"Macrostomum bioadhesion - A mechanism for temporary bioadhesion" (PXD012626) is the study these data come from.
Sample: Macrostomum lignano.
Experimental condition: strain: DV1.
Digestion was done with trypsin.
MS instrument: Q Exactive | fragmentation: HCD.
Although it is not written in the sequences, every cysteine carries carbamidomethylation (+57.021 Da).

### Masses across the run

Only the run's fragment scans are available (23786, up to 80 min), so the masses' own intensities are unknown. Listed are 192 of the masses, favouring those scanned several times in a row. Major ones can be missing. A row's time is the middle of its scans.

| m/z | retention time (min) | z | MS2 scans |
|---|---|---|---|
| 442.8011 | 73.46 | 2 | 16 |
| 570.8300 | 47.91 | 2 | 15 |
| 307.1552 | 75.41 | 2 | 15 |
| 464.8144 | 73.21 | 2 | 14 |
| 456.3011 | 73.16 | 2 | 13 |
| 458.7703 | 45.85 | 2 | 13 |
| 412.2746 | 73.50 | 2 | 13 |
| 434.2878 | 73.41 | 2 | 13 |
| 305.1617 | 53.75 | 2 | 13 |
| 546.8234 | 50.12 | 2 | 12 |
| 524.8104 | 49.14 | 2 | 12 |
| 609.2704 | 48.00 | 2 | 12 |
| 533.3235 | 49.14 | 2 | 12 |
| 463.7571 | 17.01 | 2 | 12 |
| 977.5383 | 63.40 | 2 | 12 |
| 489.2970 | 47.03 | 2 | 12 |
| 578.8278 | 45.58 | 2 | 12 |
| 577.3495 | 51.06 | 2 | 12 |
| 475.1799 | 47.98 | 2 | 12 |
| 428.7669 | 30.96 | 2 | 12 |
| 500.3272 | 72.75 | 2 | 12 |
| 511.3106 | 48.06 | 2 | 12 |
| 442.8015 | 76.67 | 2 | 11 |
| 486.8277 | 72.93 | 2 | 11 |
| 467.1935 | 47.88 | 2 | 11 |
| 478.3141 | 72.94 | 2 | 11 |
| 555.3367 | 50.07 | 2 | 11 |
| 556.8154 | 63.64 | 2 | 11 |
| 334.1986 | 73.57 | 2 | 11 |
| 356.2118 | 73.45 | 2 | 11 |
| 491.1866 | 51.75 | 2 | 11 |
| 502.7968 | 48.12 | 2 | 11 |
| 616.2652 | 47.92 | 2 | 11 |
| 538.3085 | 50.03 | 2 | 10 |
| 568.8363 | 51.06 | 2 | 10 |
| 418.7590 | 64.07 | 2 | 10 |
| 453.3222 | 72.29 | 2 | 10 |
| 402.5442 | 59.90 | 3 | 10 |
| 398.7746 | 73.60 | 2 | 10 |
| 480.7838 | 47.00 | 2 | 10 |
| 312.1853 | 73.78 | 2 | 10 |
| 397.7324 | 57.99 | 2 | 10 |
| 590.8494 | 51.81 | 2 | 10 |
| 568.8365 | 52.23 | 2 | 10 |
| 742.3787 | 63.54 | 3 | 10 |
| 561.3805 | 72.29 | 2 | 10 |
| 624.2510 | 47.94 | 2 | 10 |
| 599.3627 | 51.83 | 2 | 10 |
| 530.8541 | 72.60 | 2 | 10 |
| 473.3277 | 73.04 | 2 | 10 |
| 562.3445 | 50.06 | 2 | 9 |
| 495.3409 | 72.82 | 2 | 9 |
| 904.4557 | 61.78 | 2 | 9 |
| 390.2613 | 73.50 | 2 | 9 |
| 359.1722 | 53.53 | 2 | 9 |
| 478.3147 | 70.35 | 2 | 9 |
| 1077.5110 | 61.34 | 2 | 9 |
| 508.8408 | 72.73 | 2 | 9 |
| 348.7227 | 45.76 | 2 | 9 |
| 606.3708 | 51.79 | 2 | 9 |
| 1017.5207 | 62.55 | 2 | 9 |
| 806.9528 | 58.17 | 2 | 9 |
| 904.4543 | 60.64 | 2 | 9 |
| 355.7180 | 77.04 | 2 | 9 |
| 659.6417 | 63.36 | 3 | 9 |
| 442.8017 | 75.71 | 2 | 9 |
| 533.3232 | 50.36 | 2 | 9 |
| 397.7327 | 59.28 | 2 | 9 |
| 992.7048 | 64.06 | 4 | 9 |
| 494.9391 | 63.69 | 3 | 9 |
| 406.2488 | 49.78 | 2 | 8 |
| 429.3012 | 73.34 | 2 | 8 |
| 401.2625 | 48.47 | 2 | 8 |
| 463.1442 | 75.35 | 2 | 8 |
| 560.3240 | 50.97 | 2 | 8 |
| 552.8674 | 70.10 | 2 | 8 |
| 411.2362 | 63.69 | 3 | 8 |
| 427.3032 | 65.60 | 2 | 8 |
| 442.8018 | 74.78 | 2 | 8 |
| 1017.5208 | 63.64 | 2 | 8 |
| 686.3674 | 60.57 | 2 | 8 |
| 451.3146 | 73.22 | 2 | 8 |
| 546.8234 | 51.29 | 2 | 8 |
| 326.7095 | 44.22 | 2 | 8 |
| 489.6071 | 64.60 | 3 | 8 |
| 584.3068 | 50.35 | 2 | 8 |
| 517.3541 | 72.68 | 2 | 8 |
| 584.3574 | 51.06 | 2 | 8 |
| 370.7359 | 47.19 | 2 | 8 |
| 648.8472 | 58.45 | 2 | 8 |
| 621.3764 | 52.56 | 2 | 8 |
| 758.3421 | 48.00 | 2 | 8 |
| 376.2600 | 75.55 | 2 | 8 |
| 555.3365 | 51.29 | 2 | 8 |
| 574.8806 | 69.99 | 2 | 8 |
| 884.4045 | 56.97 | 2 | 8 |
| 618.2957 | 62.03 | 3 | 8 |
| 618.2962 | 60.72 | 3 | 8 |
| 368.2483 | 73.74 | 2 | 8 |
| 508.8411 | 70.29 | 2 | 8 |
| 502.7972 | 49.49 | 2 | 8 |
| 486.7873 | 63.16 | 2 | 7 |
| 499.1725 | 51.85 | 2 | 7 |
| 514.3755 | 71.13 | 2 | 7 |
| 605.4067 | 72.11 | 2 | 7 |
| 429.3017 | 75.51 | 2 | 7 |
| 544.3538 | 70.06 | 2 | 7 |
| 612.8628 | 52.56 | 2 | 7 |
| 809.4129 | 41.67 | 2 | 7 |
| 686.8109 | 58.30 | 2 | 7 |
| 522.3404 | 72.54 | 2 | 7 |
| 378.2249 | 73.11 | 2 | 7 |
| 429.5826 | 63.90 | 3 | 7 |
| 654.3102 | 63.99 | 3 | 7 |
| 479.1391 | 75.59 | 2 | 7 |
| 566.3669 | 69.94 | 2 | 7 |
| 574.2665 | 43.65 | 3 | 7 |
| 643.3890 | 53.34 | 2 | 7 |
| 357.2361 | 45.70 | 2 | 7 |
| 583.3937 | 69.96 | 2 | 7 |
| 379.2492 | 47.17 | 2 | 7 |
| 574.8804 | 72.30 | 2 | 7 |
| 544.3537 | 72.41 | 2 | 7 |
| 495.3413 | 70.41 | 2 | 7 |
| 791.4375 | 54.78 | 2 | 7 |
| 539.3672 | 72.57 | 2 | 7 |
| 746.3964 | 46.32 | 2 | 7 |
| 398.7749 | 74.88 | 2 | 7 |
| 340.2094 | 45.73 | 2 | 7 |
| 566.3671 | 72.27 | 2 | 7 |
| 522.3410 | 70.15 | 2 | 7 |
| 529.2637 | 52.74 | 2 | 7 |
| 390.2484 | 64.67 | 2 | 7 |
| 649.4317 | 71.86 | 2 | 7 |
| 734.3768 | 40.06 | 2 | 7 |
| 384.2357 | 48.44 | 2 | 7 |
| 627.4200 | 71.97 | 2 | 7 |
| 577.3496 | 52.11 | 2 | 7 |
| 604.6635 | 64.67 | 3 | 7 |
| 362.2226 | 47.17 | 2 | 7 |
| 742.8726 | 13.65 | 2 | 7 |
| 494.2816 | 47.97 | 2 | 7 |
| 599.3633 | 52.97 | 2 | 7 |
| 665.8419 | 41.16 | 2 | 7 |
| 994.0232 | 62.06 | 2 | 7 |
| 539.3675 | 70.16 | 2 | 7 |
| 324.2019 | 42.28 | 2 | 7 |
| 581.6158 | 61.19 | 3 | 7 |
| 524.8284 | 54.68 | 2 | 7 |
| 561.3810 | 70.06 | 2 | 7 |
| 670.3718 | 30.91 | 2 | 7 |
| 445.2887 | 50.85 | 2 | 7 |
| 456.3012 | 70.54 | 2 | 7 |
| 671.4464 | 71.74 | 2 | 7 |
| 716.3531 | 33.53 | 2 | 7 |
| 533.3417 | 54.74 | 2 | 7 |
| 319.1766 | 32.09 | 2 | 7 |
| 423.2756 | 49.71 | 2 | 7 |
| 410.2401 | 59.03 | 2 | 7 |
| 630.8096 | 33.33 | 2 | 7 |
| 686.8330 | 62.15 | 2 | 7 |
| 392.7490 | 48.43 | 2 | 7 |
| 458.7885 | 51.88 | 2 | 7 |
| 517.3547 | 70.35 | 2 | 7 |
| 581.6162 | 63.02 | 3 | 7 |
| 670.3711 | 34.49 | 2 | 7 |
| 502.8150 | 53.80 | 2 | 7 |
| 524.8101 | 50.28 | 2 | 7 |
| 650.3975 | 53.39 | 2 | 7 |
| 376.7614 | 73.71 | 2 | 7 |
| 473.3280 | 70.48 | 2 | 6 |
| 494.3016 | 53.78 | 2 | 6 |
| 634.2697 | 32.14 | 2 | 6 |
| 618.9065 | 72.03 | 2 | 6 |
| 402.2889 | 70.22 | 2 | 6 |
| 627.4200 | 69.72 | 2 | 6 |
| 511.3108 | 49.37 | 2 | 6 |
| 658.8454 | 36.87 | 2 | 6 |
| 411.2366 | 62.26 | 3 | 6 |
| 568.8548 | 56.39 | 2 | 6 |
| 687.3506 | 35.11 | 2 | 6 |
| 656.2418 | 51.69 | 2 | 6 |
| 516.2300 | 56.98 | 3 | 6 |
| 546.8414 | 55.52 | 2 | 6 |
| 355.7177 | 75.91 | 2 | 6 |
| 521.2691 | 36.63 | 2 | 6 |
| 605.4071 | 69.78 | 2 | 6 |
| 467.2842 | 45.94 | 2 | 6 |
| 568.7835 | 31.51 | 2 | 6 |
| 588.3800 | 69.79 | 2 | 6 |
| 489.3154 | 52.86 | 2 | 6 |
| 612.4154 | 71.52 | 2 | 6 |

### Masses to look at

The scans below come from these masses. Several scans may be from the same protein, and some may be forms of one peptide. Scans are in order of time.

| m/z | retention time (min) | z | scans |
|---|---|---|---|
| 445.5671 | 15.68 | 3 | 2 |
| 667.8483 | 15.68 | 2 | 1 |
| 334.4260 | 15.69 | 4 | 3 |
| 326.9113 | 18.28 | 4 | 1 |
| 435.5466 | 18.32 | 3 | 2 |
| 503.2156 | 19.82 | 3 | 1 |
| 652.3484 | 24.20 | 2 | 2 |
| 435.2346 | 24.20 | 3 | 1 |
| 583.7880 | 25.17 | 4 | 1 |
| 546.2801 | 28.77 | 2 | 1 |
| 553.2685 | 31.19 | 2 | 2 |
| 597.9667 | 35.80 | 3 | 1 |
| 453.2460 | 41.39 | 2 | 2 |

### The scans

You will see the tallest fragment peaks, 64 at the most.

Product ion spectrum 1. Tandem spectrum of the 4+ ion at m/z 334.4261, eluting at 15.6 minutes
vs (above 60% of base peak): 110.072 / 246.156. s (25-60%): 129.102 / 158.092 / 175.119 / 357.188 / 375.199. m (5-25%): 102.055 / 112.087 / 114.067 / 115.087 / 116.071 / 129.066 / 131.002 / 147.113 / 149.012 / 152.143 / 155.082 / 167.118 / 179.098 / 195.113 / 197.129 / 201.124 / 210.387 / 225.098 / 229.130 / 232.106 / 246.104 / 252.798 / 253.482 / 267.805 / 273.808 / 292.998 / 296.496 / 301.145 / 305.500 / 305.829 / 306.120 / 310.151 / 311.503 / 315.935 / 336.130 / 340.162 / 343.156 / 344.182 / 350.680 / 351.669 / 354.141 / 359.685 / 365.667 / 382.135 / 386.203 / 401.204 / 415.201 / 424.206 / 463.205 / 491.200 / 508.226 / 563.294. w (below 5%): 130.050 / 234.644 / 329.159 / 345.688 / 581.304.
Explained peaks:
- 175.119: y1 +R
- 246.156: y2 +A
- 375.199: y3 +E
- 225.098: b2 +HS
- 354.141: b3 +E
- 491.200: b4 +H
- 246.104: b4²⁺
- 310.151: b5²⁺ +K
- 359.685: b6²⁺ +V
- 424.206: b7²⁺ +E
- 158.092: y1-NH3
- 229.130: y2-NH3
- 357.188: y3-H2O
- 179.098: y3-H2O²⁺
- 336.130: b3-H2O
- 301.145: b5-H2O²⁺
- 350.680: b6-H2O²⁺
- 415.201: b7-H2O²⁺
- 463.205: a4
- 102.055: imm. E
- 110.072: imm. H
- 112.087: imm. R-NH3
Peptide: HSEHKVEIEAR
Estimated probability: 0.99
Protein: SH3 domain-containing protein (BOX15_Mlig018154g1, A0A267GU25)

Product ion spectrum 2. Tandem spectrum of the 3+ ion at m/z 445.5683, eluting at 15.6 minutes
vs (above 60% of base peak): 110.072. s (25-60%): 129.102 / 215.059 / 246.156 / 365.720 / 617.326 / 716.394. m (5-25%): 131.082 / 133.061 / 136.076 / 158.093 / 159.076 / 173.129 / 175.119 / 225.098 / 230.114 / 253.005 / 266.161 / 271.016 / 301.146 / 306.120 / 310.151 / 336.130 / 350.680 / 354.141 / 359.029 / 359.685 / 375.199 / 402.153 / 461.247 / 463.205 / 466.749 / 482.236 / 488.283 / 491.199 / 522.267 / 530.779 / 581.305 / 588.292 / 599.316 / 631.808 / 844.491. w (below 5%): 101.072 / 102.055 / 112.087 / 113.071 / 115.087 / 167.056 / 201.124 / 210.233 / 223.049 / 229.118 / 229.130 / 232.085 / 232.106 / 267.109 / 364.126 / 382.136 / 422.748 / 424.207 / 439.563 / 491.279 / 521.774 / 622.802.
The same neutral mass as scan 1, at another charge and at about the same time. The peaks in common include that scan's b3, b4, b5²⁺, b6²⁺, b7²⁺, y1, y2 and y3.
Explained peaks:
- 175.119: y1 +R
- 246.156: y2 +A
- 375.199: y3 +E
- 488.283: y4 +I
- 617.326: y5 +E
- 716.394: y6 +V
- 844.491: y7 +K
- 422.748: y7²⁺
- 491.279: y8²⁺ +H
- 599.316: y10²⁺ +SE
- 225.098: b2 +HS
- 354.141: b3 +E
- 491.199: b4 +H
- 310.151: b5²⁺ +K
- 359.685: b6²⁺ +V
- 424.207: b7²⁺ +E
- 158.093: y1-NH3
- 229.130: y2-NH3
- 336.130: b3-H2O
- 301.146: b5-H2O²⁺
- 350.680: b6-H2O²⁺
- 463.205: a4
- 439.563: p-H2O³⁺
- 201.124: int. VE-CO
- 229.118: int. VE
- 266.161: int. HK
- 267.109: int. EH
- 482.236: int. SEHK
- 102.055: imm. E
- 110.072: imm. H
- 112.087: imm. R-NH3
Peptide: HSEHKVEIEAR
Estimated probability: 0.90
Protein: SH3 domain-containing protein (BOX15_Mlig018154g1, A0A267GU25)

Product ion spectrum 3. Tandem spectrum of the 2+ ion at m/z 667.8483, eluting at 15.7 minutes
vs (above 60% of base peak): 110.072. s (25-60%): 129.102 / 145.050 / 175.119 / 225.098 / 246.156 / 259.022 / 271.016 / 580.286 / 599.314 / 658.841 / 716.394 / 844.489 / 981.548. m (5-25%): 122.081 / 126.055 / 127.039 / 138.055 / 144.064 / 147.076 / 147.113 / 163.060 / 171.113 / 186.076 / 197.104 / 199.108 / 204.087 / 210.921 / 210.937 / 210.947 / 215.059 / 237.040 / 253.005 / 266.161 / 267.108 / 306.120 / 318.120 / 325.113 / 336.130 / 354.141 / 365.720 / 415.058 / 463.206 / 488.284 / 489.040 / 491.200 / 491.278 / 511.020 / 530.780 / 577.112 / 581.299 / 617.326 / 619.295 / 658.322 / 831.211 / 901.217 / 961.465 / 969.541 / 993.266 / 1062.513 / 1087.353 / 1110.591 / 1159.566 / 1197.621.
Same neutral mass as scan 2, at another charge and at about the same time. Shared peaks include scan 2's y1, y2, y4, y5, y6, y7, y8²⁺ and y10²⁺.
Explained peaks:
- 175.119: y1 +R
- 246.156: y2 +A
- 488.284: y4 +IE
- 617.326: y5 +E
- 716.394: y6 +V
- 844.489: y7 +K
- 981.548: y8 +H
- 491.278: y8²⁺
- 1110.591: y9 +E
- 1197.621: y10 +S
- 599.314: y10²⁺
- 225.098: b2 +HS
- 354.141: b3 +E
- 491.200: b4 +H
- 619.295: b5 +K
- 336.130: b3-H2O
- 197.104: a2
- 463.206: a4
- 658.841: p-H2O²⁺
- 266.161: int. HK
- 267.108: int. EH
- 110.072: imm. H
Peptide: HSEHKVEIEAR
Estimated probability: 0.99
Protein: SH3 domain-containing protein (BOX15_Mlig018154g1, A0A267GU25)

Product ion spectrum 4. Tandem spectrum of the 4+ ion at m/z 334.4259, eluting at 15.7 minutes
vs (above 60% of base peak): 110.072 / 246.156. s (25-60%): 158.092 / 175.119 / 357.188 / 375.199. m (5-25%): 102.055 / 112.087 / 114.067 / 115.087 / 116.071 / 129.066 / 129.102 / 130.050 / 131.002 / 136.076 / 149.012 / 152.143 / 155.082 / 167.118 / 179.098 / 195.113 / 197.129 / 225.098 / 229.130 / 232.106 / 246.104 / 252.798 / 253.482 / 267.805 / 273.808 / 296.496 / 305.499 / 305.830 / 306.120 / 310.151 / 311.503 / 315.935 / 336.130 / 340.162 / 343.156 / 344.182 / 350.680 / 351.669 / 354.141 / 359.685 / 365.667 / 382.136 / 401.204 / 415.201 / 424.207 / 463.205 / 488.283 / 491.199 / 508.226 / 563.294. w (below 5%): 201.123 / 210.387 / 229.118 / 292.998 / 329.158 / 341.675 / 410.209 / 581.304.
The same precursor as scan 1 and at about the same time. The peaks in common include scan 1's b4, b4²⁺, b5²⁺, b6²⁺, b7²⁺, y1, y2 and y3.
Explained peaks:
- 175.119: y1 +R
- 246.156: y2 +A
- 375.199: y3 +E
- 488.283: y4 +I
- 225.098: b2 +HS
- 354.141: b3 +E
- 491.199: b4 +H
- 246.104: b4²⁺
- 310.151: b5²⁺ +K
- 359.685: b6²⁺ +V
- 424.207: b7²⁺ +E
- 158.092: y1-NH3
- 229.130: y2-NH3
- 357.188: y3-H2O
- 179.098: y3-H2O²⁺
- 336.130: b3-H2O
- 350.680: b6-H2O²⁺
- 415.201: b7-H2O²⁺
- 463.205: a4
- 201.123: int. VE-CO
- 229.118: int. VE
- 102.055: imm. E
- 110.072: imm. H
- 112.087: imm. R-NH3
Peptide: HSEHKVEIEAR
Estimated probability: 0.99
Protein: SH3 domain-containing protein (BOX15_Mlig018154g1, A0A267GU25)

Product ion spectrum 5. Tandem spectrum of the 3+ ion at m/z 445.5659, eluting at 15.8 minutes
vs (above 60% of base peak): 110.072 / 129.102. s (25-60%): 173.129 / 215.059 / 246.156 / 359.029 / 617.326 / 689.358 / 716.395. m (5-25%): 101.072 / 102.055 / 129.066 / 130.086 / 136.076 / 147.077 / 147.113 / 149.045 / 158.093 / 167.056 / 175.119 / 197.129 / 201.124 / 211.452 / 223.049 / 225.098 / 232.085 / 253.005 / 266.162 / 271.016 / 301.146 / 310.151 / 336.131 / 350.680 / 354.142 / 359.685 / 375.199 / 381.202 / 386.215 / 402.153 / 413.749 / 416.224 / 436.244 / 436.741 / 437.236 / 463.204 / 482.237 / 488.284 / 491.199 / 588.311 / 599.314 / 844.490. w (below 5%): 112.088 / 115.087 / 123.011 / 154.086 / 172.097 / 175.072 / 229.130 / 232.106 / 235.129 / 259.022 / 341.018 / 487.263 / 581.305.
The same neutral mass as scan 1, in a different charge state and at about the same time. The peaks in common include that scan's b2, b3, b4, b5²⁺, b6²⁺, y1, y2 and y3.
Explained peaks:
- 175.119: y1 +R
- 246.156: y2 +A
- 375.199: y3 +E
- 488.284: y4 +I
- 617.326: y5 +E
- 716.395: y6 +V
- 844.490: y7 +K
- 599.314: y10²⁺ +SEH
- 225.098: b2 +HS
- 354.142: b3 +E
- 491.199: b4 +H
- 310.151: b5²⁺ +K
- 359.685: b6²⁺ +V
- 158.093: y1-NH3
- 229.130: y2-NH3
- 336.131: b3-H2O
- 301.146: b5-H2O²⁺
- 350.680: b6-H2O²⁺
- 463.204: a4
- 266.162: int. HK
- 482.237: int. SEHK
- 102.055: imm. E
- 110.072: imm. H
- 112.088: imm. R-NH3
Peptide: HSEHKVEIEAR
Estimated probability: 0.99
Protein: SH3 domain-containing protein (BOX15_Mlig018154g1, A0A267GU25)

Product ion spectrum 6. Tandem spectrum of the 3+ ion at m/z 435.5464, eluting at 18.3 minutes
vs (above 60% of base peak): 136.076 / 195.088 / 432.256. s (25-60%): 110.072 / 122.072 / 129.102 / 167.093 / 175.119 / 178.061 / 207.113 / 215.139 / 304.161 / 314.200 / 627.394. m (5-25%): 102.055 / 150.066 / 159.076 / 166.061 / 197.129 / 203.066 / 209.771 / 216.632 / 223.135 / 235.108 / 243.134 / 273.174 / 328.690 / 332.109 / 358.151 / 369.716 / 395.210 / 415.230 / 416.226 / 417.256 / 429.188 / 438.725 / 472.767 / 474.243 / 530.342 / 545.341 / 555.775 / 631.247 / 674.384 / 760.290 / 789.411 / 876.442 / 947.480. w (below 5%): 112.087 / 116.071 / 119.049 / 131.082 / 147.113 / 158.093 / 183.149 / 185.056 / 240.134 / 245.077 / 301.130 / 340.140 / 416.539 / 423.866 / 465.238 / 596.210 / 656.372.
Explained peaks:
- 175.119: y1 +R
- 304.161: y2 +E
- 432.256: y3 +K
- 216.632: y3²⁺
- 545.341: y4 +I
- 273.174: y4²⁺
- 674.384: y5 +E
- 789.411: y6 +D
- 395.210: y6²⁺
- 876.442: y7 +S
- 438.725: y7²⁺
- 947.480: y8 +A
- 474.243: y8²⁺
- 555.775: y9²⁺ +Y
- 416.539: y10³⁺ +H
- 195.088: b2 +GH
- 358.151: b3 +Y
- 429.188: b4 +A
- 631.247: b6 +SD
- 760.290: b7 +E
- 158.093: y1-NH3
- 415.230: y3-NH3
- 656.372: y5-H2O
- 328.690: y5-H2O²⁺
- 465.238: y8-H2O²⁺
- 340.140: b3-H2O
- 167.093: a2
- 131.082: int. AS-CO
- 159.076: int. AS
- 185.056: int. SD-H2O
- 203.066: int. SD
- 207.113: int. YA-CO
- 215.139: int. EI-CO
- 235.108: int. YA
- 243.134: int. EI
- 245.077: int. DE
- 301.130: int. HY
- 332.109: int. SDE
- 102.055: imm. E
- 110.072: imm. H
- 112.087: imm. R-NH3
- 136.076: imm. Y
Peptide: GHYASDEIKER
Estimated probability: 0.99
Protein: SH3 domain-containing protein (BOX15_Mlig018154g1, A0A267GU25)

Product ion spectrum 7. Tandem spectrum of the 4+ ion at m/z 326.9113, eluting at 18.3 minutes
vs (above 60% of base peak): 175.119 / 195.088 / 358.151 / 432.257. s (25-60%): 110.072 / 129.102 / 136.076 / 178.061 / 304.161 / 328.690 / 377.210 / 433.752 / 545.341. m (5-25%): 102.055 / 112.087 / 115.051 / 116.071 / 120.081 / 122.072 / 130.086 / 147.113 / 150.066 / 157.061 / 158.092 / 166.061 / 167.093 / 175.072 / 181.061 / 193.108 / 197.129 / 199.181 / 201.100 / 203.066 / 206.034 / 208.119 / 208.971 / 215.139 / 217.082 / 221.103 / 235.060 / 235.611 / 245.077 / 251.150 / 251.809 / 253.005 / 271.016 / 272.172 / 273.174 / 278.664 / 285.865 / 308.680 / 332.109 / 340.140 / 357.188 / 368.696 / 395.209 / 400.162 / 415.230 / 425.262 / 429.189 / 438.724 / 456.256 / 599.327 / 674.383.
Same neutral mass as scan 6, in a different charge state and at about the same time. Recurring here: that scan's y1, y2, y3, y4, y4²⁺, y5, y6²⁺ and y7²⁺.
Explained peaks:
- 175.119: y1 +R
- 304.161: y2 +E
- 432.257: y3 +K
- 545.341: y4 +I
- 273.174: y4²⁺
- 674.383: y5 +E
- 395.209: y6²⁺ +D
- 438.724: y7²⁺ +S
- 195.088: b2 +GH
- 358.151: b3 +Y
- 429.189: b4 +A
- 158.092: y1-NH3
- 415.230: y3-NH3
- 208.119: y3-NH3²⁺
- 328.690: y5-H2O²⁺
- 340.140: b3-H2O
- 167.093: a2
- 175.072: int. SD-CO
- 203.066: int. SD
- 217.082: int. DE-CO
- 245.077: int. DE
- 332.109: int. SDE
- 102.055: imm. E
- 110.072: imm. H
- 112.087: imm. R-NH3
- 136.076: imm. Y
Peptide: GHYASDEIKER
Estimated probability: 0.99
Protein: SH3 domain-containing protein (BOX15_Mlig018154g1, A0A267GU25)

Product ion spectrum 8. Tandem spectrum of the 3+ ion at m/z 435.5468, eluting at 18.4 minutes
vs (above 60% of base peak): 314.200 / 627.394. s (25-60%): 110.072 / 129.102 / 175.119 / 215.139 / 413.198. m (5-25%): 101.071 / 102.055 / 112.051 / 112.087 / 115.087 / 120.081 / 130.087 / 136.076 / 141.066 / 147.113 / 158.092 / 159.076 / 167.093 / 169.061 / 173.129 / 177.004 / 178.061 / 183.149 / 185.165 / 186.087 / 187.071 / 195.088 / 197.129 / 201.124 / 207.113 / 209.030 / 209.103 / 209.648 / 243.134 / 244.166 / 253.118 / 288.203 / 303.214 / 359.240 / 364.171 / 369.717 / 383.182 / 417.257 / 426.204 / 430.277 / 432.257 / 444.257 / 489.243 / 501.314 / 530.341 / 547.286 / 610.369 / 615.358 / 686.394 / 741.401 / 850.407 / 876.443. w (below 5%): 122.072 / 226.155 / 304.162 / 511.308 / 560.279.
Same precursor as scan 6 and at about the same time. Recurring here: that scan's b2, y1, y2, y3 and y7.
Explained peaks:
- 175.119: y1 +R
- 304.162: y2 +E
- 432.257: y3 +K
- 876.443: y7
- 195.088: b2 +GH
- 158.092: y1-NH3
- 167.093: a2
- 102.055: imm. E
- 110.072: imm. H
- 112.087: imm. R-NH3
- 136.076: imm. Y
Peptide: GHYASDEIKER
Estimated probability: 0.99
Protein: SH3 domain-containing protein (BOX15_Mlig018154g1, A0A267GU25)

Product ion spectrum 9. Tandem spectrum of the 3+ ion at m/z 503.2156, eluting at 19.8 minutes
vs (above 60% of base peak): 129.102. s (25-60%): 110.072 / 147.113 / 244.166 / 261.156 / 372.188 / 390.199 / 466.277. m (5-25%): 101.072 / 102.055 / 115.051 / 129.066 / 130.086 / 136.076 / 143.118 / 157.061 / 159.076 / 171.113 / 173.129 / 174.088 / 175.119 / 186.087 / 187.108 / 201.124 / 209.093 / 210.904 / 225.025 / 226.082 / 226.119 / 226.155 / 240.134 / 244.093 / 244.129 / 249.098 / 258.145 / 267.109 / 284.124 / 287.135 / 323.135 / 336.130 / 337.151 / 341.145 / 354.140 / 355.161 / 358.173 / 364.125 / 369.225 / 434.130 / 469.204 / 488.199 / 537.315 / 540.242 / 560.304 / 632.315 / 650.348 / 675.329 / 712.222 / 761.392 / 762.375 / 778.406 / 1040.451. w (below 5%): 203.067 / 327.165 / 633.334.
Explained peaks:
- 147.113: y1 +K
- 261.156: y2 +N
- 390.199: y3 +E
- 560.304: y5 +GI
- 675.329: y6 +D
- 1040.451: y9 +YDS
- 129.102: y1-H2O
- 130.086: y1-NH3
- 244.129: y2-NH3
- 372.188: y3-H2O
- 226.082: b4-NH3²⁺
- 174.088: a2
- 336.130: int. SEH-H2O
- 354.140: int. SEH
- 102.055: imm. E
- 110.072: imm. H
- 136.076: imm. Y
Peptide: NSEHYDSDGIENK
Estimated probability: 0.99
Protein: SH3 domain-containing protein (BOX15_Mlig018154g1, A0A267GU25)

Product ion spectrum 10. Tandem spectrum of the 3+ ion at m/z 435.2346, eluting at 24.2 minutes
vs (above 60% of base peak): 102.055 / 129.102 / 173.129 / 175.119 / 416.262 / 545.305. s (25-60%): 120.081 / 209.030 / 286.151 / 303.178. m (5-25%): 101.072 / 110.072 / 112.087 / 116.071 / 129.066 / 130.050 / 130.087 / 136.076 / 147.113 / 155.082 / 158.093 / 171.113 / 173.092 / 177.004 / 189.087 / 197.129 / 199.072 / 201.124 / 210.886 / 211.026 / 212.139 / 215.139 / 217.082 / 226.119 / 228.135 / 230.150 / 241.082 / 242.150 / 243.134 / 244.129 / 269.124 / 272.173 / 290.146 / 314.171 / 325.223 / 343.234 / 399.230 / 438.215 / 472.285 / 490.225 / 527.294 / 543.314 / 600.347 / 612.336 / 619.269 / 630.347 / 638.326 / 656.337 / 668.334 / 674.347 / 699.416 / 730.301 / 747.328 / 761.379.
Explained peaks:
- 175.119: y1 +R
- 303.178: y2 +Q
- 416.262: y3 +L
- 545.305: y4 +E
- 674.347: y5 +E
- 761.379: y6 +S
- 230.150: b2 +TK
- 343.234: b3 +L
- 543.314: b5 +EA
- 630.347: b6 +S
- 158.093: y1-NH3
- 286.151: y2-NH3
- 527.294: y4-H2O
- 656.337: y5-H2O
- 212.139: b2-H2O
- 325.223: b3-H2O
- 612.336: b6-H2O
- 314.171: int. LEA
- 101.072: imm. Q
- 102.055: imm. E
- 112.087: imm. R-NH3
Peptide: TKLEASEELQR
Estimated probability: 0.99
Protein: SH3 domain-containing protein (BOX15_Mlig018154g1, A0A267GU25)

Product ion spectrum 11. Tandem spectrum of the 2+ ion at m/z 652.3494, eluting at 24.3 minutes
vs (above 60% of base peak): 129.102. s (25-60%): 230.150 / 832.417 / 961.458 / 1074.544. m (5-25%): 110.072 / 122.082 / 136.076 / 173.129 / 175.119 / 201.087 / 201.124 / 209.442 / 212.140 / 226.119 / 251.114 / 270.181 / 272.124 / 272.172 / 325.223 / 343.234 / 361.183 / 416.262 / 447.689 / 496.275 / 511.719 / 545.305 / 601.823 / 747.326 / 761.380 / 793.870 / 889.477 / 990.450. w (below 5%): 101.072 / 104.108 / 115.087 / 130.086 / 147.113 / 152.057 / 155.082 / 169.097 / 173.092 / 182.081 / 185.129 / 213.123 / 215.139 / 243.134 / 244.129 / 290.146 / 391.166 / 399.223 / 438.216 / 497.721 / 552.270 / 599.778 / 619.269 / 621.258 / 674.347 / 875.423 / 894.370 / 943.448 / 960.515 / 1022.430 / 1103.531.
The same neutral mass as scan 10, at another charge and at about the same time. Recurring here: that scan's b2, b3, y1, y3, y4, y5 and y6.
Explained peaks:
- 175.119: y1 +R
- 416.262: y3 +LQ
- 545.305: y4 +E
- 674.347: y5 +E
- 761.380: y6 +S
- 832.417: y7 +A
- 961.458: y8 +E
- 1074.544: y9 +L
- 601.823: y10²⁺ +K
- 230.150: b2 +TK
- 343.234: b3 +L
- 943.448: y8-H2O
- 212.140: b2-H2O
- 213.123: b2-NH3
- 325.223: b3-H2O
- 101.072: imm. Q
Peptide: TKLEASEELQR
Estimated probability: 0.99
Protein: SH3 domain-containing protein (BOX15_Mlig018154g1, A0A267GU25)

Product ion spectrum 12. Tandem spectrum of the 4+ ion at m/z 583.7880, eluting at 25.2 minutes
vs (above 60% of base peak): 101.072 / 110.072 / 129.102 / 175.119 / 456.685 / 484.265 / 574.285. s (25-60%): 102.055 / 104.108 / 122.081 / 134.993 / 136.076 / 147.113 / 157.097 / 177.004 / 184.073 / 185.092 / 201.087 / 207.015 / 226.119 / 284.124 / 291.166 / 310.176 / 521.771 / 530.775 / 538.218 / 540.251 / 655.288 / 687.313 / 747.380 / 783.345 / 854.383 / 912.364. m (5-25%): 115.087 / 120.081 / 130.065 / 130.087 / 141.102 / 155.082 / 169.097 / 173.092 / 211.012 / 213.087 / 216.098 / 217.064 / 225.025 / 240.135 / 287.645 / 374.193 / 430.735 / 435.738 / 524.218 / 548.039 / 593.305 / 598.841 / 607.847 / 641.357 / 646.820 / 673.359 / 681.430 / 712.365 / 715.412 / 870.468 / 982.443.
Explained peaks:
- 175.119: y1 +R
- 715.412: y6
- 607.847: y10²⁺
- 598.841: y10-H2O²⁺
- 184.073: b2-H2O
- 101.072: imm. Q
- 102.055: imm. E
- 110.072: imm. H
- 136.076: imm. Y
Peptide: NSEHYDSDGIENKKQEVLAR
Estimated probability: 0.45
Protein: SH3 domain-containing protein (BOX15_Mlig018154g1, A0A267GU25), if the peptide is right

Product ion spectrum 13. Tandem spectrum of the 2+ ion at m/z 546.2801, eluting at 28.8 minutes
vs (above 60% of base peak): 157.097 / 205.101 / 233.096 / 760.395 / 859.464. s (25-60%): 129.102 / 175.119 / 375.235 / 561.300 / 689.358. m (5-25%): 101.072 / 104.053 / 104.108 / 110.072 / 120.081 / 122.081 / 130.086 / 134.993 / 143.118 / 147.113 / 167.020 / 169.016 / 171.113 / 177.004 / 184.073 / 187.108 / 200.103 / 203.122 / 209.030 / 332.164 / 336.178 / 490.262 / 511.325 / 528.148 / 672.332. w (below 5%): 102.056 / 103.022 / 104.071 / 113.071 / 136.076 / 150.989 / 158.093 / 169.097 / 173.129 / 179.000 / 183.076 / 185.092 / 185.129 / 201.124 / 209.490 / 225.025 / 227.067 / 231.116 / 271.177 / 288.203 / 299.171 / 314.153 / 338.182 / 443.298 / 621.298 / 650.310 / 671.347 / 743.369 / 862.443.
Explained peaks:
- 175.119: y1 +R
- 288.203: y2 +L
- 375.235: y3 +S
- 490.262: y4 +D
- 561.300: y5 +A
- 689.358: y6 +Q
- 760.395: y7 +A
- 859.464: y8 +V
- 233.096: b2 +TM
- 332.164: b3 +V
- 158.093: y1-NH3
- 271.177: y2-NH3
- 671.347: y6-H2O
- 672.332: y6-NH3
- 336.178: y6-H2O²⁺
- 743.369: y7-NH3
- 314.153: b3-H2O
- 205.101: a2
- 143.118: int. VA-CO
- 171.113: int. VA
- 173.129: int. SL-CO
- 200.103: int. AQ
- 201.124: int. SL
- 203.122: int. MV-CO
- 231.116: int. MV
- 299.171: int. VAQ
- 101.072: imm. Q
- 104.053: imm. M
Peptide: TMVAQADSLR
Estimated probability: 0.99
Protein: SH3 domain-containing protein (BOX15_Mlig018154g1, A0A267GU25)

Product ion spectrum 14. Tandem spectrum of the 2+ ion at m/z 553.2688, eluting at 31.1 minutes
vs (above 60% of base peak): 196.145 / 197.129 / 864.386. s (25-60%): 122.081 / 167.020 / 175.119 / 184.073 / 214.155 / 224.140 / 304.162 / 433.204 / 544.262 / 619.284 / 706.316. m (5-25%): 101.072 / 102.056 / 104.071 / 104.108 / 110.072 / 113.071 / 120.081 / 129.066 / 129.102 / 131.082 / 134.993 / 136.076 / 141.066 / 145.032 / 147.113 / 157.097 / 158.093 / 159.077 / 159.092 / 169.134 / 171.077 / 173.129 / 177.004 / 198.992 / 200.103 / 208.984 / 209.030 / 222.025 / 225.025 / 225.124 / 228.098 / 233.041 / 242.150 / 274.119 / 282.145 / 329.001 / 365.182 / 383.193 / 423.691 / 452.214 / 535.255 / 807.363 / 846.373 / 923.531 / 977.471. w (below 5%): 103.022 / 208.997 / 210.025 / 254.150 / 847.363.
Explained peaks:
- 175.119: y1 +R
- 304.162: y2 +E
- 433.204: y3 +E
- 619.284: y4 +W
- 706.316: y5 +S
- 807.363: y6 +T
- 864.386: y7 +G
- 977.471: y8 +L
- 242.150: b2 +QL
- 158.093: y1-NH3
- 846.373: y7-H2O
- 847.363: y7-NH3
- 423.691: y7-H2O²⁺
- 224.140: b2-H2O
- 225.124: b2-NH3
- 282.145: b3-NH3
- 383.193: b4-NH3
- 101.072: a1
- 214.155: a2
- 544.262: p-H2O²⁺
- 131.082: int. GT-CO
- 141.066: int. GT-H2O
- 159.077: int. GT
- 274.119: int. SW
- 102.056: imm. E
- 159.092: imm. W
Peptide: QLGTSWEER
Estimated probability: 0.99
Protein: SH3 domain-containing protein (BOX15_Mlig018154g1, A0A267GU25)

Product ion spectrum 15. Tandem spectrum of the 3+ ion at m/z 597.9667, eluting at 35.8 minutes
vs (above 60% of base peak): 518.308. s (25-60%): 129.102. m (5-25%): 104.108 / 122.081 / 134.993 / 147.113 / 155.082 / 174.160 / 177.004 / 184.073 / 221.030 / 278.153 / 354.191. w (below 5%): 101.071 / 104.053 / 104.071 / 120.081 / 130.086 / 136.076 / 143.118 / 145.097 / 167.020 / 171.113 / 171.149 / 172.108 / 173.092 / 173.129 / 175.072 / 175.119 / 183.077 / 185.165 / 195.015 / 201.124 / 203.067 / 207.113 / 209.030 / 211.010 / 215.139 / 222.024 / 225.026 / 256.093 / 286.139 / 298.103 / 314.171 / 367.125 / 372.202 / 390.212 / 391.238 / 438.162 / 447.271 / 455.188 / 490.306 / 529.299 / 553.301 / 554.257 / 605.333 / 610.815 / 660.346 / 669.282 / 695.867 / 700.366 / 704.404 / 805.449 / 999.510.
Explained peaks:
- 147.113: y1 +K
- 278.153: y2 +M
- 391.238: y3 +L
- 490.306: y4 +V
- 605.333: y5 +D
- 704.404: y6 +V
- 805.449: y7 +T
- 553.301: y10²⁺ +GDK
- 610.815: y11²⁺ +D
- 660.346: y12²⁺ +V
- 695.867: y13²⁺ +A
- 129.102: y1-H2O
- 130.086: y1-NH3
- 183.077: b2-NH3
- 298.103: b3-NH3
- 455.188: b5-H2O
- 554.257: b6-H2O
- 669.282: b7-H2O
- 101.071: a1
- 172.108: a2
- 104.053: imm. M
Peptide: QADSAVDGDKTVDVLMK
Estimated probability: 0.99
Protein: SH3 domain-containing protein (BOX15_Mlig018154g1, A0A267GU25)

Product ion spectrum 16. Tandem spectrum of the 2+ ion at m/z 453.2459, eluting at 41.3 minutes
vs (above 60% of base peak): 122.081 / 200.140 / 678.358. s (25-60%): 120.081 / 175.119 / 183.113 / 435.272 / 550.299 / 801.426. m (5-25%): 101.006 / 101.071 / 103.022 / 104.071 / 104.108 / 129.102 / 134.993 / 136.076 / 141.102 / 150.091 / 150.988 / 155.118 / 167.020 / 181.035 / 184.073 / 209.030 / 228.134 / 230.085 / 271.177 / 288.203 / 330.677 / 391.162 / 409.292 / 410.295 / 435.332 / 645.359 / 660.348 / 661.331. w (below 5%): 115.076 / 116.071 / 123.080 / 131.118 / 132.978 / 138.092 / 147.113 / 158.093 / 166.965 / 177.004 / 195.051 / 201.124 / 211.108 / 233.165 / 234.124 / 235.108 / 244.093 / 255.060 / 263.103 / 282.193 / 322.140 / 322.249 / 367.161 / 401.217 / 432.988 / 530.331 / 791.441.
Explained peaks:
- 175.119: y1 +R
- 288.203: y2 +I
- 435.272: y3 +F
- 550.299: y4 +D
- 678.358: y5 +Q
- 791.441: y6 +L
- 228.134: b2 +NL
- 158.093: y1-NH3
- 271.177: y2-NH3
- 660.348: y5-H2O
- 661.331: y5-NH3
- 330.677: y5-H2O²⁺
- 211.108: b2-NH3
- 200.140: a2
- 235.108: int. DF-CO
- 244.093: int. QD
- 263.103: int. DF
- 391.162: int. QDF
- 101.071: imm. Q
- 120.081: imm. F
Peptide: NLQDFIR
Estimated probability: 0.99
Protein: SH3 domain-containing protein (BOX15_Mlig018154g1, A0A267GU25)

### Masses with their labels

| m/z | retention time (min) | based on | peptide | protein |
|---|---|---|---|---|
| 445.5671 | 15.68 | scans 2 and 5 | HSEHKVEIEAR | SH3 domain-containing protein (A0A267GU25) |
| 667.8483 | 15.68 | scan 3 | HSEHKVEIEAR | SH3 domain-containing protein (A0A267GU25) |
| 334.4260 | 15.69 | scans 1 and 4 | HSEHKVEIEAR | SH3 domain-containing protein (A0A267GU25) |
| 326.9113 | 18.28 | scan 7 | GHYASDEIKER | SH3 domain-containing protein (A0A267GU25) |
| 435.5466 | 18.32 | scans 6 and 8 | GHYASDEIKER | SH3 domain-containing protein (A0A267GU25) |
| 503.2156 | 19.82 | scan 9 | NSEHYDSDGIENK | SH3 domain-containing protein (A0A267GU25) |
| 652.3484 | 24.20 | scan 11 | TKLEASEELQR | SH3 domain-containing protein (A0A267GU25) |
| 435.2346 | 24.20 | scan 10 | TKLEASEELQR | SH3 domain-containing protein (A0A267GU25) |
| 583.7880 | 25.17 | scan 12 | NSEHYDSDGIENKKQEVLAR (only a guess) | SH3 domain-containing protein (A0A267GU25), if the peptide is right |
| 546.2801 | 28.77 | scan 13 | TMVAQADSLR | SH3 domain-containing protein (A0A267GU25) |
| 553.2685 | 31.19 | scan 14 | QLGTSWEER | SH3 domain-containing protein (A0A267GU25) |
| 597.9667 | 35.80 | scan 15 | QADSAVDGDKTVDVLMK | SH3 domain-containing protein (A0A267GU25) |
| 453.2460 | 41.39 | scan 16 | NLQDFIR | SH3 domain-containing protein (A0A267GU25) |

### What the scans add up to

- Scans 1, 2, 3, 4, 5, 6, 7, 8, 9, 10, 11, 13, 14, 15 and 16: 8 peptides of SH3 domain-containing protein (BOX15_Mlig018154g1, A0A267GU25). These scans cover residues 1278-1288, 1326-1336, 1354-1364, 1374-1382, 1415-1431, 1449-1471 and 1498-1504 of its 2416 residues. Scan 12 may belong here too.